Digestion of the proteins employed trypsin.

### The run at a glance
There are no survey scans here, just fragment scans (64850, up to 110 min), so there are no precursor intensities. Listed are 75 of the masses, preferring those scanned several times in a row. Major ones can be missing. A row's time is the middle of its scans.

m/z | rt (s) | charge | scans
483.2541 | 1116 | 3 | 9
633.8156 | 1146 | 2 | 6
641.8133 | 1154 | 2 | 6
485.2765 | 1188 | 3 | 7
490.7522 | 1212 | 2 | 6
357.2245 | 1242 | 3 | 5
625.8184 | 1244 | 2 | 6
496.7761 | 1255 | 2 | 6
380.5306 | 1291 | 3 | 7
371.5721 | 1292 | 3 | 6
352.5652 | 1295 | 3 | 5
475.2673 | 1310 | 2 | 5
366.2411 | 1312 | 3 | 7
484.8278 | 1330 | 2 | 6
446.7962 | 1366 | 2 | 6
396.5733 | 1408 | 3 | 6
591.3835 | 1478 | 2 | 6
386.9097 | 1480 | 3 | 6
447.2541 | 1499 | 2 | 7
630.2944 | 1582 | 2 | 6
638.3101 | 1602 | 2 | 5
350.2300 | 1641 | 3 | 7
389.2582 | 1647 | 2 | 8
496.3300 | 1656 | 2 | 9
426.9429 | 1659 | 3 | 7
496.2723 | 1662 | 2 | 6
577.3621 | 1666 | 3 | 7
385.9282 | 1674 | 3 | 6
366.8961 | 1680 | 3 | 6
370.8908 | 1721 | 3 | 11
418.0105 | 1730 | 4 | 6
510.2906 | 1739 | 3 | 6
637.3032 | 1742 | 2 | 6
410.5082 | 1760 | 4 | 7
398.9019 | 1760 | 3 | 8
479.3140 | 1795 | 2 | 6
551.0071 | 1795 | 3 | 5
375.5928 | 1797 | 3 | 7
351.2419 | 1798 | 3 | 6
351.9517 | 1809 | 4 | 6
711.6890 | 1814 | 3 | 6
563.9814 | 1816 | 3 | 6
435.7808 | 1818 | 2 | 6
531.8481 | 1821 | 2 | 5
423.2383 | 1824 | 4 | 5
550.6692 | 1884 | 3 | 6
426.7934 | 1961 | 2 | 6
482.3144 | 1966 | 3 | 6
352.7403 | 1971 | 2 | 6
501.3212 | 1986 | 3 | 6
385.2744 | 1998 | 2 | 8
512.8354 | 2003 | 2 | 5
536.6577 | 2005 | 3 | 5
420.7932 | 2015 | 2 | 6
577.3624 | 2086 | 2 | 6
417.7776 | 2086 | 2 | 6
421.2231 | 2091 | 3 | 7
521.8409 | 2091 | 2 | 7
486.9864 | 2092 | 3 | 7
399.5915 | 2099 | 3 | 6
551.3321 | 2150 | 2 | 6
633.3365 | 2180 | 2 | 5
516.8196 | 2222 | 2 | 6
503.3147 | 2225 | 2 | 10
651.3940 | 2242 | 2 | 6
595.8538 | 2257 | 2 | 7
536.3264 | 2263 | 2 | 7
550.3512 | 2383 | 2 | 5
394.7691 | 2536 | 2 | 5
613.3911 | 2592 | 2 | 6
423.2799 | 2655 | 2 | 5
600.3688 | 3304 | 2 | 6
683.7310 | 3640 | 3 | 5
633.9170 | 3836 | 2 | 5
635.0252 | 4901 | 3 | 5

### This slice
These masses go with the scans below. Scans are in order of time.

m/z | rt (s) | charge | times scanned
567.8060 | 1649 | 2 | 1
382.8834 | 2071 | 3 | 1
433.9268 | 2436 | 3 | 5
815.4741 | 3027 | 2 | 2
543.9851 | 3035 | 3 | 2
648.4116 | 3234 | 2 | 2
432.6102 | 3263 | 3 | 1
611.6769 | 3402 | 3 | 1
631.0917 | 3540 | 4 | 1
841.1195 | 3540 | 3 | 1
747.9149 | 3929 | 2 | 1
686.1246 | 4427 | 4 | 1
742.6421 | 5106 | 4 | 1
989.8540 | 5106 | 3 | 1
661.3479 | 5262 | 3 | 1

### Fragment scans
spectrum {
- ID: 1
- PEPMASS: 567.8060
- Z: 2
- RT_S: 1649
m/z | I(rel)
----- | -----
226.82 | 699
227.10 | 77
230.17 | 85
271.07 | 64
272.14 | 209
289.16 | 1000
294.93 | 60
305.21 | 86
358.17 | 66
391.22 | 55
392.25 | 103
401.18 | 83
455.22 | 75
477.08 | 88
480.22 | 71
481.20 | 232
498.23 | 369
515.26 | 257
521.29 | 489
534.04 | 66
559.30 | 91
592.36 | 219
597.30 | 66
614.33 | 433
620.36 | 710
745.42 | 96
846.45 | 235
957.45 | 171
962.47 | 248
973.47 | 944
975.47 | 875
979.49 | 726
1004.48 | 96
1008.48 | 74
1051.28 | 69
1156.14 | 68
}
Proposed sequence: [TMTpro]-SEVPENR
Match probability: 95%
Other contenders: -
Peak assignments:
289.16  y2
620.36  b3
521.29  b2
614.33  y5
498.23  y4-NH3
515.26  y4
846.45  b5
592.36  a3
272.14  y2-NH3
392.25  b1
559.30  prec-NH3++
305.21  intact tag
401.18  y3-NH3
227.10  internal-PE
597.30  y5-NH3

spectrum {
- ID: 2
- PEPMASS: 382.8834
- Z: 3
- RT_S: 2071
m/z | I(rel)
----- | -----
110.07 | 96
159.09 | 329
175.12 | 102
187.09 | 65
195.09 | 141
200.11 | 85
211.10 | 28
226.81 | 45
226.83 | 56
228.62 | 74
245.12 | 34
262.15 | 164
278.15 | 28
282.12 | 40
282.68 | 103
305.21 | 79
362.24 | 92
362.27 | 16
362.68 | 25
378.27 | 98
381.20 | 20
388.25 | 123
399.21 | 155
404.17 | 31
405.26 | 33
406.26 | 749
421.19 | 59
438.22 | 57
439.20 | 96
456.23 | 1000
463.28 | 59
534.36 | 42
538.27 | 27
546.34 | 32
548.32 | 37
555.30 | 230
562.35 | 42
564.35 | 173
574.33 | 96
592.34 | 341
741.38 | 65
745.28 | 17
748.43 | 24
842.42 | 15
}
Proposed sequence: [TMTpro]-TWVGHSR
Match probability: 99%
Other contenders: -
Peak assignments:
456.23  y4
406.26  b1
592.34  b2
159.09  Imm-W
555.30  y5
564.35  a2
262.15  y2
399.21  y3
195.09  internal-GH
175.12  y1
378.27  a1
439.20  y4-NH3
110.07  Imm-H
574.33  b2-H2O
200.11  y3++
305.21  intact tag
228.62  y4++
741.38  y6
438.22  y4-H2O
282.12  internal-GHS
245.12  y2-NH3
278.15  y5++
538.27  y5-NH3
362.68  y6-NH3++
748.43  b4
381.20  y3-H2O

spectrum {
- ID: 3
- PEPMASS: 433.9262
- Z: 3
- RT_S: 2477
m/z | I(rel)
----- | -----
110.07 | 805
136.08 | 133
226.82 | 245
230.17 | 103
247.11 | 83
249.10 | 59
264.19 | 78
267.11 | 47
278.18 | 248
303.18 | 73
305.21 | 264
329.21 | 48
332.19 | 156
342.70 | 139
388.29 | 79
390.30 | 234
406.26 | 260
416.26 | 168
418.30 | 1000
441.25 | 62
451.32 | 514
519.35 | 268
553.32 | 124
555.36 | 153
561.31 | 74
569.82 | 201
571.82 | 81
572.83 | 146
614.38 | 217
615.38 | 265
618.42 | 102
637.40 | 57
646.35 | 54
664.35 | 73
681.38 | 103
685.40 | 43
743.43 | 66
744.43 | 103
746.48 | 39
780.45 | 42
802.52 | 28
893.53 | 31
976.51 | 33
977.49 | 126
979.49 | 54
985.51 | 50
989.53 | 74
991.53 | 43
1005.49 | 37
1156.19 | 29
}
Proposed sequence: no confident match

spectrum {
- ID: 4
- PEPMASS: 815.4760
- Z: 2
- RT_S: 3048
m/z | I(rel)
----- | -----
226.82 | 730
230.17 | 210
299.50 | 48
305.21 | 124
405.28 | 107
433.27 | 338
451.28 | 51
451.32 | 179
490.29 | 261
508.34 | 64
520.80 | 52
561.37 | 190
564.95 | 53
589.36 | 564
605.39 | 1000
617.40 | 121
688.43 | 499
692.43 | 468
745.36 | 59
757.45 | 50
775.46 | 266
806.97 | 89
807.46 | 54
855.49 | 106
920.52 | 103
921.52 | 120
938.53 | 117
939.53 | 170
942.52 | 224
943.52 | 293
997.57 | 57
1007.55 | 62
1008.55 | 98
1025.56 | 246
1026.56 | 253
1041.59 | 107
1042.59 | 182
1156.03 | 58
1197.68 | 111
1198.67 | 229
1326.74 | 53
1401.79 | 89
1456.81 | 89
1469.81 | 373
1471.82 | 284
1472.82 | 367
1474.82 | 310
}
Proposed sequence: [TMTpro]-QGVVSYSPGK[TMTpro]
Match probability: 99%
Other contenders: -
Peak assignments:
605.39  y3
589.36  b3
688.43  b4
692.43  y4
433.27  b1
775.46  b5
490.29  b2
1026.56  b7 M+1
1025.56  b7
942.52  y6
561.37  a3
451.32  y1
305.21  intact tag
921.52  b6-H2O M+1
938.53  b6
1197.68  y9
1041.59  y7
405.28  a1
855.49  y5
920.52  b6-H2O
806.97  prec-NH3++
508.34  y2
1007.55  b7-H2O
997.57  a7
757.45  b5-H2O

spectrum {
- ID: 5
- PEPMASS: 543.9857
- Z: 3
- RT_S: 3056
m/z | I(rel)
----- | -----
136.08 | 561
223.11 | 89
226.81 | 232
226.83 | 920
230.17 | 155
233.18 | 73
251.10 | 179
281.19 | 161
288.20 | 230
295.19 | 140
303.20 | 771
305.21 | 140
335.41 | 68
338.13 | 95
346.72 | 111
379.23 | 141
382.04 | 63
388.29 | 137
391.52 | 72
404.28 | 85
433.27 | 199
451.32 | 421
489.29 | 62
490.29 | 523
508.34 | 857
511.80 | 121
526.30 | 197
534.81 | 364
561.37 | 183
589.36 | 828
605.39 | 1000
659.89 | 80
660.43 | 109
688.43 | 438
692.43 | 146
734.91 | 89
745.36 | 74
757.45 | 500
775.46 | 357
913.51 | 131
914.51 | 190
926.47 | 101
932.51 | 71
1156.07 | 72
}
Same neutral mass as scan 4, at another charge and at about the same time. Shared peaks include scan 4's b2, b3, b4, b5, y1, y2, y3 and y4.
Proposed sequence: [TMTpro]-QGVVSYSPGK[TMTpro]
Match probability: 99%
Other contenders: -
Peak assignments:
605.39  y3
508.34  y2
589.36  b3
303.20  y3++
136.08  Imm-Y
490.29  b2
757.45  b5-H2O
688.43  b4
451.32  y1
775.46  b5
433.27  b1
561.37  a3
251.10  internal-SY
692.43  y4
305.21  intact tag
346.72  y4++
338.13  internal-SYS
223.11  internal-SY-CO

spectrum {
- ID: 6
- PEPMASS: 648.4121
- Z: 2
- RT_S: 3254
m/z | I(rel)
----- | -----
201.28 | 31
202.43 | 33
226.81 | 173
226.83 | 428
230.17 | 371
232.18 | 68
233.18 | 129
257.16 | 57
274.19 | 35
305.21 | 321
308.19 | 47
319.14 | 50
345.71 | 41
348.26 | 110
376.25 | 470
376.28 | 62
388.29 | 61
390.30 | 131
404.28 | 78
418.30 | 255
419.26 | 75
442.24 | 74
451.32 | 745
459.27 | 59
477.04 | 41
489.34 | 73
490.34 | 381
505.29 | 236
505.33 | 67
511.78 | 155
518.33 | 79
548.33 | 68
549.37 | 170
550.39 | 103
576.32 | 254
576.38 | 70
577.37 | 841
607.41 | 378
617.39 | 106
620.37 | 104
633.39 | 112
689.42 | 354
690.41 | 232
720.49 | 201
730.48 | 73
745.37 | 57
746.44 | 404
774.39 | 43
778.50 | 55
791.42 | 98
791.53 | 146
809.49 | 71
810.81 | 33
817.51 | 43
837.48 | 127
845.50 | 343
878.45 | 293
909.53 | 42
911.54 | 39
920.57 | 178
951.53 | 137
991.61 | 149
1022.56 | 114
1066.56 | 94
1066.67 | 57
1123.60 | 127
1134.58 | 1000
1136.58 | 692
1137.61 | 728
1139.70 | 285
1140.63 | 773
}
Proposed sequence: [TMTpro]-AEALGVK[TMTpro]
Match probability: 99%
Other contenders: -
Peak assignments:
451.32  y1
376.25  b1
746.44  b5
607.41  y3
689.42  b4
845.50  b6
305.21  intact tag
505.29  b2
720.49  y4
920.57  y6
791.53  y5
348.26  a1
550.39  y2
548.33  a3
817.51  a6

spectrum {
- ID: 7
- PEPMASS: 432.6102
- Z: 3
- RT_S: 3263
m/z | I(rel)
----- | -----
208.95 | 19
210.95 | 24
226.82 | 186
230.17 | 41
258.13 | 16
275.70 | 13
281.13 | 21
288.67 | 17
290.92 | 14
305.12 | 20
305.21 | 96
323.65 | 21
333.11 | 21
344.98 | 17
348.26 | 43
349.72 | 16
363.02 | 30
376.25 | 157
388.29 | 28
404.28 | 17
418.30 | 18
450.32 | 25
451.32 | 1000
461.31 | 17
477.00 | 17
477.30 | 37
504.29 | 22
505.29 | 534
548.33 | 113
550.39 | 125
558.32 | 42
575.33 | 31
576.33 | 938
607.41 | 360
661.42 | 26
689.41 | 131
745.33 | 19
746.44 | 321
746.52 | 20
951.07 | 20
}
Same neutral mass as scan 6, at another charge and at about the same time. Recurring here: that scan's b1, b2, b4, b5, y1, y2 and y3.
Proposed sequence: [TMTpro]-AEALGVK[TMTpro]
Match probability: 99%
Other contenders: -
Peak assignments:
451.32  y1
576.33  b3
505.29  b2
607.41  y3
746.44  b5
376.25  b1
689.41  b4
550.39  y2
548.33  a3
305.21  intact tag
348.26  a1
558.32  b3-H2O
477.30  a2
661.42  a4
275.70  y2++

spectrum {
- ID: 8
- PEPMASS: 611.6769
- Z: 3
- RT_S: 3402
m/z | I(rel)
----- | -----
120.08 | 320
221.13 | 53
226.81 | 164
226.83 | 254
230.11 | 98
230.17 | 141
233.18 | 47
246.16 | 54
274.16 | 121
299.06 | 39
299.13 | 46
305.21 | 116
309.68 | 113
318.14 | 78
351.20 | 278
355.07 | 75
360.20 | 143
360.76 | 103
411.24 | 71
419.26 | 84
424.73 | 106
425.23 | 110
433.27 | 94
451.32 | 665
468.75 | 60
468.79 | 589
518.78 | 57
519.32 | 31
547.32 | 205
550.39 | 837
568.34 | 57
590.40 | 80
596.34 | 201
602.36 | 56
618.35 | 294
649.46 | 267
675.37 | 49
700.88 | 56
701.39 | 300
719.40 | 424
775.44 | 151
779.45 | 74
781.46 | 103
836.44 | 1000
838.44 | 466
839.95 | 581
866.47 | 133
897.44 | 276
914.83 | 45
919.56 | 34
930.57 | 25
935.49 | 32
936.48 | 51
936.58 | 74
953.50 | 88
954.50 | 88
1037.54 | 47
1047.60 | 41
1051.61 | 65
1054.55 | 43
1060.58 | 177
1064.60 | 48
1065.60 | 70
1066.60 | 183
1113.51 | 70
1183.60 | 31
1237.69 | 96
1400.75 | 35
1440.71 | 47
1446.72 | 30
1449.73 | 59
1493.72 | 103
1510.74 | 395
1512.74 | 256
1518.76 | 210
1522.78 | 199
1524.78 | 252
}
Proposed sequence: [TMTpro]-GAYWDSEIK[TMTpro]R
Match probability: 90%
Other contenders: -
Peak assignments:
468.79  y5++
897.44  b5
596.34  b3
305.21  intact tag
360.76  y3++
1237.69  y7
433.27  b2
590.40  y2-NH3
936.58  y5
1113.51  b7
1051.61  y6
568.34  a3
700.88  y8++
1400.75  y8
919.56  y5-NH3
Likely interfering peptide: [TMTpro]-NQATFSTQVVK[TMTpro] [z=3] - y1 451.32, b2 547.32, y2 550.39, b3 618.35, y3 649.46, b4 719.40, b5 866.47, b6 953.50, b7 1054.55

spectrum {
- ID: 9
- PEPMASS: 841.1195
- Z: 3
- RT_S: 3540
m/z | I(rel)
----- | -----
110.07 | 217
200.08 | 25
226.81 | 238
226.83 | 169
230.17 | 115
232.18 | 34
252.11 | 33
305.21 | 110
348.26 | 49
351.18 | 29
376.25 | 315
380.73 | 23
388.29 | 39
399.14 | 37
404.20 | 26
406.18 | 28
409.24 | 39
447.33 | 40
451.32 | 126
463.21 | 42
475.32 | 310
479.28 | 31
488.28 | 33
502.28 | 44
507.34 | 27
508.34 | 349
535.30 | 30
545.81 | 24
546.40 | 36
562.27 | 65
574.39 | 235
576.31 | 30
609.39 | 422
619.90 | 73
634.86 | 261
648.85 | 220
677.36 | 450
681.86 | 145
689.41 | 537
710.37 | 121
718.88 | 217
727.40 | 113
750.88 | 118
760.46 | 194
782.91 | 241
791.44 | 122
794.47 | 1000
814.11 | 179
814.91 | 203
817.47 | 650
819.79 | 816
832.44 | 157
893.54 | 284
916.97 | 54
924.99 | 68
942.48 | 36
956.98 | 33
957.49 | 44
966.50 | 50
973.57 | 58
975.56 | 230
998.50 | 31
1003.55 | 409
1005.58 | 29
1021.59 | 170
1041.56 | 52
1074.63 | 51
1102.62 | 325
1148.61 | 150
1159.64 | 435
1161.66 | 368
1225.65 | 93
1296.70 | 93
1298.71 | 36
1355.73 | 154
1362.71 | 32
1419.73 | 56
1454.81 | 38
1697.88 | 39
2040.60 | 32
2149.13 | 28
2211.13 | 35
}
Proposed sequence: [TMTpro]-AVVDAGWVGHGM[Oxidation]QVGQTGK[TMTpro]
Match probability: 99%
Other contenders: -
Peak assignments:
794.47  y5
819.79  prec-CH4SO+++
817.47  b6
689.41  b4
677.36  b11++
1159.64  b9
609.39  y3
1003.55  b7
1161.66  y9-CH4SO
508.34  y2
1102.62  b8
376.25  b1
475.32  b2
893.54  y6
574.39  b3
975.56  a7
648.85  b10++
110.07  Imm-H
814.91  b13++
760.46  b5
1021.59  y7
1355.73  y11-CH4SO
681.86  y10++
451.32  y1
710.37  y11++
750.88  b12++
305.21  intact tag
1225.65  y9
1296.70  b10
1419.73  y11
916.97  y15++
1074.63  a8
348.26  a1
957.49  b16++ M+1
447.33  a2
1454.81  y12-CH4SO
399.14  internal-GHGM[Oxidation]
546.40  a3
1298.71  y10-CH4SO
956.98  b16++
252.11  internal-GHG
1362.71  y10
998.50  b17-H2O++
351.18  internal-VGHG

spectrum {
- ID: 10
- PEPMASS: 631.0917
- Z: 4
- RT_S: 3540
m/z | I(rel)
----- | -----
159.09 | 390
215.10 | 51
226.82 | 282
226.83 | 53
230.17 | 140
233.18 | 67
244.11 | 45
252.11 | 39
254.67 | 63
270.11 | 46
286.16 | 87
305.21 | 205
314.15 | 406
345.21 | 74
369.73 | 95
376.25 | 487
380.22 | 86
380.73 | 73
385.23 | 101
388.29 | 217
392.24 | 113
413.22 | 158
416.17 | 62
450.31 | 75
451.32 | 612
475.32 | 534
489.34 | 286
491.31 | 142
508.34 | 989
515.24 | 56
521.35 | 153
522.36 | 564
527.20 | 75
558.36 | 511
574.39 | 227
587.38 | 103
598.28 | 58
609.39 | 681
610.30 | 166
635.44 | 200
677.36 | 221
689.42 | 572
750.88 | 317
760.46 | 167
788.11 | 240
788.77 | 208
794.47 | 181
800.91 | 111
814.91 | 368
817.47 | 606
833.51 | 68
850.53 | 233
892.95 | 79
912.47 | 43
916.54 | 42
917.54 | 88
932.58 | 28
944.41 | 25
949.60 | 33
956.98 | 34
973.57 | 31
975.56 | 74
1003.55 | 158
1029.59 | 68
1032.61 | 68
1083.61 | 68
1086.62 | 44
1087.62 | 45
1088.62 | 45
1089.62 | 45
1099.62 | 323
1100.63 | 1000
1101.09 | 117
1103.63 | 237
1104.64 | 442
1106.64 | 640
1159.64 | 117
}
The same neutral mass as scan 9, in a different charge state and at about the same time. Recurring here: that scan's b11++, b12++, b13++, b16++, y1, y2, y3 and y5.
Proposed sequence: [TMTpro]-AVVDAGWVGHGM[Oxidation]QVGQTGK[TMTpro]
Match probability: 99%
Other contenders: -
Peak assignments:
508.34  y2
609.39  y3
451.32  y1
817.47  b6
689.42  b4
475.32  b2
376.25  b1
1104.64  y8-CH4SO
159.09  Imm-W
814.91  b13++
750.88  b12++
574.39  b3
677.36  b11++
305.21  intact tag
794.47  y5
1003.55  b7
491.31  y2-NH3
1159.64  b9
892.95  b15++
975.56  a7
254.67  y2++
215.10  internal-VD
244.11  internal-GW
252.11  internal-GHG
956.98  b16++

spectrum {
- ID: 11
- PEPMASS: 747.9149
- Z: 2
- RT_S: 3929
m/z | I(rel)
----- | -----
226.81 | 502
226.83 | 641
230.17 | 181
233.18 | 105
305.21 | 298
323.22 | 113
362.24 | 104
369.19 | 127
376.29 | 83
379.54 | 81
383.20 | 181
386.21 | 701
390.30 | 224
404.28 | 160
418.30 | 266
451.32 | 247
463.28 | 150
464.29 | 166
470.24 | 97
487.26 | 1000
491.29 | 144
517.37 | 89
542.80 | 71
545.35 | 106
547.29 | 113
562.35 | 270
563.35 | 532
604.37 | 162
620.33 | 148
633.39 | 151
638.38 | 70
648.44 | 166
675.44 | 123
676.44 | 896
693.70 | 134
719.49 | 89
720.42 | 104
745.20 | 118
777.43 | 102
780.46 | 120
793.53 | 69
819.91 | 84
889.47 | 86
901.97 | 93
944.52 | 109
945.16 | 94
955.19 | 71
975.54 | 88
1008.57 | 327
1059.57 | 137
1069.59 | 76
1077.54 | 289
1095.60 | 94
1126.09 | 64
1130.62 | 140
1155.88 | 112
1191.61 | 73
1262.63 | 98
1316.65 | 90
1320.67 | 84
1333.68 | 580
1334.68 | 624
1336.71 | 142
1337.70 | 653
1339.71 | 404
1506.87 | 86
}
Proposed sequence: [TMTpro]-ISQFIDSPQR
Match probability: 70%
Other contenders: anything else, probability 30%
Peak assignments:
487.26  y4
1008.57  b6
305.21  intact tag
1077.54  y9
418.30  b1
390.30  a1
383.20  y3-NH3
633.39  b3
780.46  b4
470.24  y4-NH3
1095.60  b7

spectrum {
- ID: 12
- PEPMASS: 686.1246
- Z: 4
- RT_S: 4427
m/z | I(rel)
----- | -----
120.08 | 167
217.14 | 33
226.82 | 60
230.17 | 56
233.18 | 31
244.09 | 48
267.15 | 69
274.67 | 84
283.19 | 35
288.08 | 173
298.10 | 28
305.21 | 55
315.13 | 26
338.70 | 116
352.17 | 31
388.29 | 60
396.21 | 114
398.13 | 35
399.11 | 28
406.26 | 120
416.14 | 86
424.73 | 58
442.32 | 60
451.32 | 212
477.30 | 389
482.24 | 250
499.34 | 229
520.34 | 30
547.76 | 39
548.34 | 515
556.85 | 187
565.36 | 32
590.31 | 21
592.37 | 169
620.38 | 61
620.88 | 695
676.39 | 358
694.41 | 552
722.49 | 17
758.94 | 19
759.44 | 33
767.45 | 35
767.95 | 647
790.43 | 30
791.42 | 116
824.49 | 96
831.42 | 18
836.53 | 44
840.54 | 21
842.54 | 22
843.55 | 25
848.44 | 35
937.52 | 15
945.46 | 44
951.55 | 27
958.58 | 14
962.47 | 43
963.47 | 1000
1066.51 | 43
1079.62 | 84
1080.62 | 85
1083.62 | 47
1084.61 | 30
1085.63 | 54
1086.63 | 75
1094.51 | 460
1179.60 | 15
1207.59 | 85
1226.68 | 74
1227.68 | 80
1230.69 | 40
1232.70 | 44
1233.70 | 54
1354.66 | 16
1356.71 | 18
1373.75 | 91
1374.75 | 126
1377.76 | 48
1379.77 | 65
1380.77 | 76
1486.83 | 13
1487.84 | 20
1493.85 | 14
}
Proposed sequence: [TMTpro]-TAAQDGDMIFFGADNK[TMTpro]K[TMTpro]
Match probability: 99%
Other contenders: -
Peak assignments:
963.47  b7
620.88  y6++
767.95  y8++
694.41  y7++
548.34  b3
1094.51  b8
477.30  b2
676.39  b4
499.34  y3++
451.32  y1
556.85  y4++
288.08  internal-DGD
592.37  y5++
120.08  Imm-F
406.26  b1
791.42  b5
824.49  y9++
416.14  internal-QDGD
1207.59  b9
442.32  y2++
305.21  intact tag
244.09  internal-QD
945.46  b7-H2O
1066.51  a8
848.44  b6
759.44  y8-NH3++
352.17  internal-FFG
520.34  a3
315.13  internal-AQD
758.94  y8-H2O++
831.42  b6-NH3
1354.66  b10
1179.60  a9

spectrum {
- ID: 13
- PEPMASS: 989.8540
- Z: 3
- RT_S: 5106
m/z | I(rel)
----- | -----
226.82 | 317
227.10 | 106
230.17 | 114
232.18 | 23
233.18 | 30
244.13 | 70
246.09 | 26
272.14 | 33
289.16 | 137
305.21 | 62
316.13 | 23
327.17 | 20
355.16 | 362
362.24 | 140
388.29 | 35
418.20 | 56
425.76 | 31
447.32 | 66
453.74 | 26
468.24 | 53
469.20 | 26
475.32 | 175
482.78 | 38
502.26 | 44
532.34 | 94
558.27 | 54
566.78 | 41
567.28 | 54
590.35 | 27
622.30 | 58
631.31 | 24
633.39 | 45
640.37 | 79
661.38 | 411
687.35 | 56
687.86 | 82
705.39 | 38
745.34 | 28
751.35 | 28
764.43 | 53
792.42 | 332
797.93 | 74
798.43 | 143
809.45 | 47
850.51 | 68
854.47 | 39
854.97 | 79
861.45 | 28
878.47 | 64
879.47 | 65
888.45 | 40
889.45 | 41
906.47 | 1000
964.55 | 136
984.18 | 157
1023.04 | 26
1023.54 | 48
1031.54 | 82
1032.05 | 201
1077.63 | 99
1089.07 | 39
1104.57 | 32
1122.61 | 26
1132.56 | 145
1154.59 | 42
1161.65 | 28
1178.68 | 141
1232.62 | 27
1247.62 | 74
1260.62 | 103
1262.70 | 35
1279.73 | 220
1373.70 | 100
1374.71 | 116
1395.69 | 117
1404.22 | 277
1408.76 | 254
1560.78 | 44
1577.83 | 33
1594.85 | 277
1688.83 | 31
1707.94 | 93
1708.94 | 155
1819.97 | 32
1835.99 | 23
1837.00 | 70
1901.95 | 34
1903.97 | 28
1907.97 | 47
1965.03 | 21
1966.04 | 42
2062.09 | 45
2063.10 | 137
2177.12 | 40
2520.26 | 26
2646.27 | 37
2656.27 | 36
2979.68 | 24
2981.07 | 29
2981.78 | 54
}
Proposed sequence: [TMTpro]-GLGEMNPEQLWETTLNK[TMTpro]ENR
Match probability: 99%
Other contenders: -
Peak assignments:
906.47  b6
661.38  b4
355.16  internal-PEQ
792.42  b5
1594.85  y10
1408.76  y9
1279.73  y8
475.32  b2
984.18  prec-NH3+++
1708.94  y11 M+1
1132.56  b8
1178.68  y7
362.24  b1
289.16  y2
964.55  y5
1374.71  b10 M+1
227.10  internal-PE
1260.62  b9
1373.70  b10
1077.63  y6
532.34  b3
1707.94  y11
1031.54  y14++
640.37  y8++
854.97  y11++ M+1
797.93  y10++
850.51  y4
447.32  a2
879.47  a6 M+1
878.47  a6
305.21  intact tag
418.20  y3
764.43  a5
468.24  internal-PEQL
1023.54  y14-NH3++ M+1
633.39  a4
2062.09  y14
1966.04  y13 M+1
889.45  b6-NH3
888.45  b6-H2O
854.47  y11++
482.78  y5++
1262.70  y8-NH3
272.14  y2-NH3
1577.83  y10-NH3
1104.57  a8
1688.83  b12
425.76  y4++
1161.65  y7-NH3
1232.62  a9
469.20  internal-NPEQ
246.09  internal-MN
1023.04  y14-NH3++
316.13  internal-WE
1835.99  y12
1965.03  y13

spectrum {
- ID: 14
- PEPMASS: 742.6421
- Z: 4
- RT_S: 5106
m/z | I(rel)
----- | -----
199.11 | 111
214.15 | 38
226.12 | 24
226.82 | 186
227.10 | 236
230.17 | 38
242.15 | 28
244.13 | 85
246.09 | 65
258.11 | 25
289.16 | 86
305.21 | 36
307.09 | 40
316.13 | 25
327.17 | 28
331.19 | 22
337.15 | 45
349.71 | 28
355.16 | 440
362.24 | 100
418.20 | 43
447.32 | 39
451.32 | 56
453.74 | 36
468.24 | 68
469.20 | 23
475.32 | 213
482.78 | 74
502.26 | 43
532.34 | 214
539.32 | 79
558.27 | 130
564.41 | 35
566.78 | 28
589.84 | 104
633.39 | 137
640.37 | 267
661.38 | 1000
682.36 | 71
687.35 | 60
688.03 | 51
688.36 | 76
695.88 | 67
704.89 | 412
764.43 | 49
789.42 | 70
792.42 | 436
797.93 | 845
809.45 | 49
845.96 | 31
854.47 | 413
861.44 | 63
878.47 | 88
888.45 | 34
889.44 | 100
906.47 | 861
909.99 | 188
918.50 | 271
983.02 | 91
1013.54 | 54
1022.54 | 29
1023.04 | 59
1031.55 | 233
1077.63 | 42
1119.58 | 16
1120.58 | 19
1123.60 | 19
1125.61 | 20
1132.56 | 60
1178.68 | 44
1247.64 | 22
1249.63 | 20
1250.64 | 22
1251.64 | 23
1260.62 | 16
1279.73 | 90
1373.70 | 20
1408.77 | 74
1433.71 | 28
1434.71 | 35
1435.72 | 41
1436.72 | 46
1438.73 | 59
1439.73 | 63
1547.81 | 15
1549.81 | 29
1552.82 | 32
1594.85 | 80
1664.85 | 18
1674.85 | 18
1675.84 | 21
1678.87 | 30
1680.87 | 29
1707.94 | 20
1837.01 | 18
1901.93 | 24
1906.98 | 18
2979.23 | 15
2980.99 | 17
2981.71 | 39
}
The same neutral mass as scan 13, in a different charge state and at about the same time. Recurring here: that scan's y8, y8++, y9, y10, y10++, y11, y11++ and y14++.
Proposed sequence: [TMTpro]-GLGEMNPEQLWETTLNK[TMTpro]ENR
Match probability: 99%
Other contenders: -
Peak assignments:
661.38  b4
906.47  b6
797.93  y10++
355.16  internal-PEQ
792.42  b5
854.47  y11++
704.89  y9++
918.50  y12++
640.37  y8++
227.10  internal-PE
1031.55  y14++
532.34  b3
475.32  b2
909.99  y12-NH3++
633.39  a4
199.11  internal-PE-CO
589.84  y7++
362.24  b1
889.44  b6-NH3
983.02  y13++
1279.73  y8
878.47  a6
289.16  y2
1594.85  y10
539.32  y6++
688.36  y14+++ M+1
482.78  y5++
1408.77  y9
789.42  y10-NH3++
468.24  internal-PEQL
695.88  y9-H2O++
246.09  internal-MN
1132.56  b8
1023.04  y14-NH3++
688.03  y14+++
764.43  a5
337.15  internal-PEQ-H2O
1178.68  y7
418.20  y3
1077.63  y6
447.32  a2
214.15  internal-QL-CO
305.21  intact tag
888.45  b6-H2O
845.96  y11-NH3++
1022.54  y14-H2O++
242.15  internal-QL
258.11  internal-EQ
316.13  internal-WE
469.20  internal-NPEQ
1373.70  b10
1707.94  y11
1260.62  b9

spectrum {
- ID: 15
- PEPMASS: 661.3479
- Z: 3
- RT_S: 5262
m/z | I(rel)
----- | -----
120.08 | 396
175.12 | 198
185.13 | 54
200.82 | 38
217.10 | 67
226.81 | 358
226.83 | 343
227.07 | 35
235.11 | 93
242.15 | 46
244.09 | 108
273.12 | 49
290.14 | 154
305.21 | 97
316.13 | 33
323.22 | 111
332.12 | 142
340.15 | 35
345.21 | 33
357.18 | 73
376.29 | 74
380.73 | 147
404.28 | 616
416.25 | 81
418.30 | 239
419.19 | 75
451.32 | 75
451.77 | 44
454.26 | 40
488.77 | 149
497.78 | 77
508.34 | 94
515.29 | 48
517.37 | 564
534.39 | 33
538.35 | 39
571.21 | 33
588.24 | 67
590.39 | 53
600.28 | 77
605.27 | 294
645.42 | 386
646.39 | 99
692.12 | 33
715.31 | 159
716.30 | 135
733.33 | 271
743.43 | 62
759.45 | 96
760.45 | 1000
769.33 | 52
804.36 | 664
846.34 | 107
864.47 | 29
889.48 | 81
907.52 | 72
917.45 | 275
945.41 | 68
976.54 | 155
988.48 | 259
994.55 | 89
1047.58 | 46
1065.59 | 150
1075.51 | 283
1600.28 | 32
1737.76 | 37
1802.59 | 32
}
Proposed sequence: [TMTpro]-VIQDFSALAQWEDR
Match probability: 99%
Other contenders: -
Peak assignments:
760.45  b4
804.36  y6
404.28  b1
517.37  b2
120.08  Imm-F
645.42  b3
605.27  y4
1075.51  y9
917.45  y7
733.33  y5
988.48  y8
175.12  y1
715.31  y5-H2O
976.54  b6-H2O
290.14  y2
1065.59  b7
716.30  y5-NH3
244.09  internal-QD
305.21  intact tag
235.11  internal-FS
994.55  b6
419.19  y3
376.29  a1
357.18  internal-IQD
907.52  b5
588.24  y4-NH3
217.10  internal-FS-H2O
743.43  b4-NH3
185.13  internal-AL
273.12  y2-NH3
242.15  internal-IQ
1047.58  b7-H2O
316.13  internal-WE

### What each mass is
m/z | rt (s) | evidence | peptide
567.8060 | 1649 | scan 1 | [TMTpro]-SEVPENR
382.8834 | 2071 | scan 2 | [TMTpro]-TWVGHSR
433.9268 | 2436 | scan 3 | unknown
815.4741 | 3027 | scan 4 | [TMTpro]-QGVVSYSPGK[TMTpro]
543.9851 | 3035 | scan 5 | [TMTpro]-QGVVSYSPGK[TMTpro]
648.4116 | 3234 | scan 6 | [TMTpro]-AEALGVK[TMTpro]
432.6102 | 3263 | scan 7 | [TMTpro]-AEALGVK[TMTpro]
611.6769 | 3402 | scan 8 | [TMTpro]-GAYWDSEIK[TMTpro]R
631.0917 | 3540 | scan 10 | [TMTpro]-AVVDAGWVGHGM[Oxidation]QVGQTGK[TMTpro]
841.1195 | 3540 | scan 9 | [TMTpro]-AVVDAGWVGHGM[Oxidation]QVGQTGK[TMTpro]
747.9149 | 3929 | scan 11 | [TMTpro]-ISQFIDSPQR (uncertain)
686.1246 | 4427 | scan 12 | [TMTpro]-TAAQDGDMIFFGADNK[TMTpro]K[TMTpro]
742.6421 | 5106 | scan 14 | [TMTpro]-GLGEMNPEQLWETTLNK[TMTpro]ENR
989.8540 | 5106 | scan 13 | [TMTpro]-GLGEMNPEQLWETTLNK[TMTpro]ENR
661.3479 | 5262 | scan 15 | [TMTpro]-VIQDFSALAQWEDR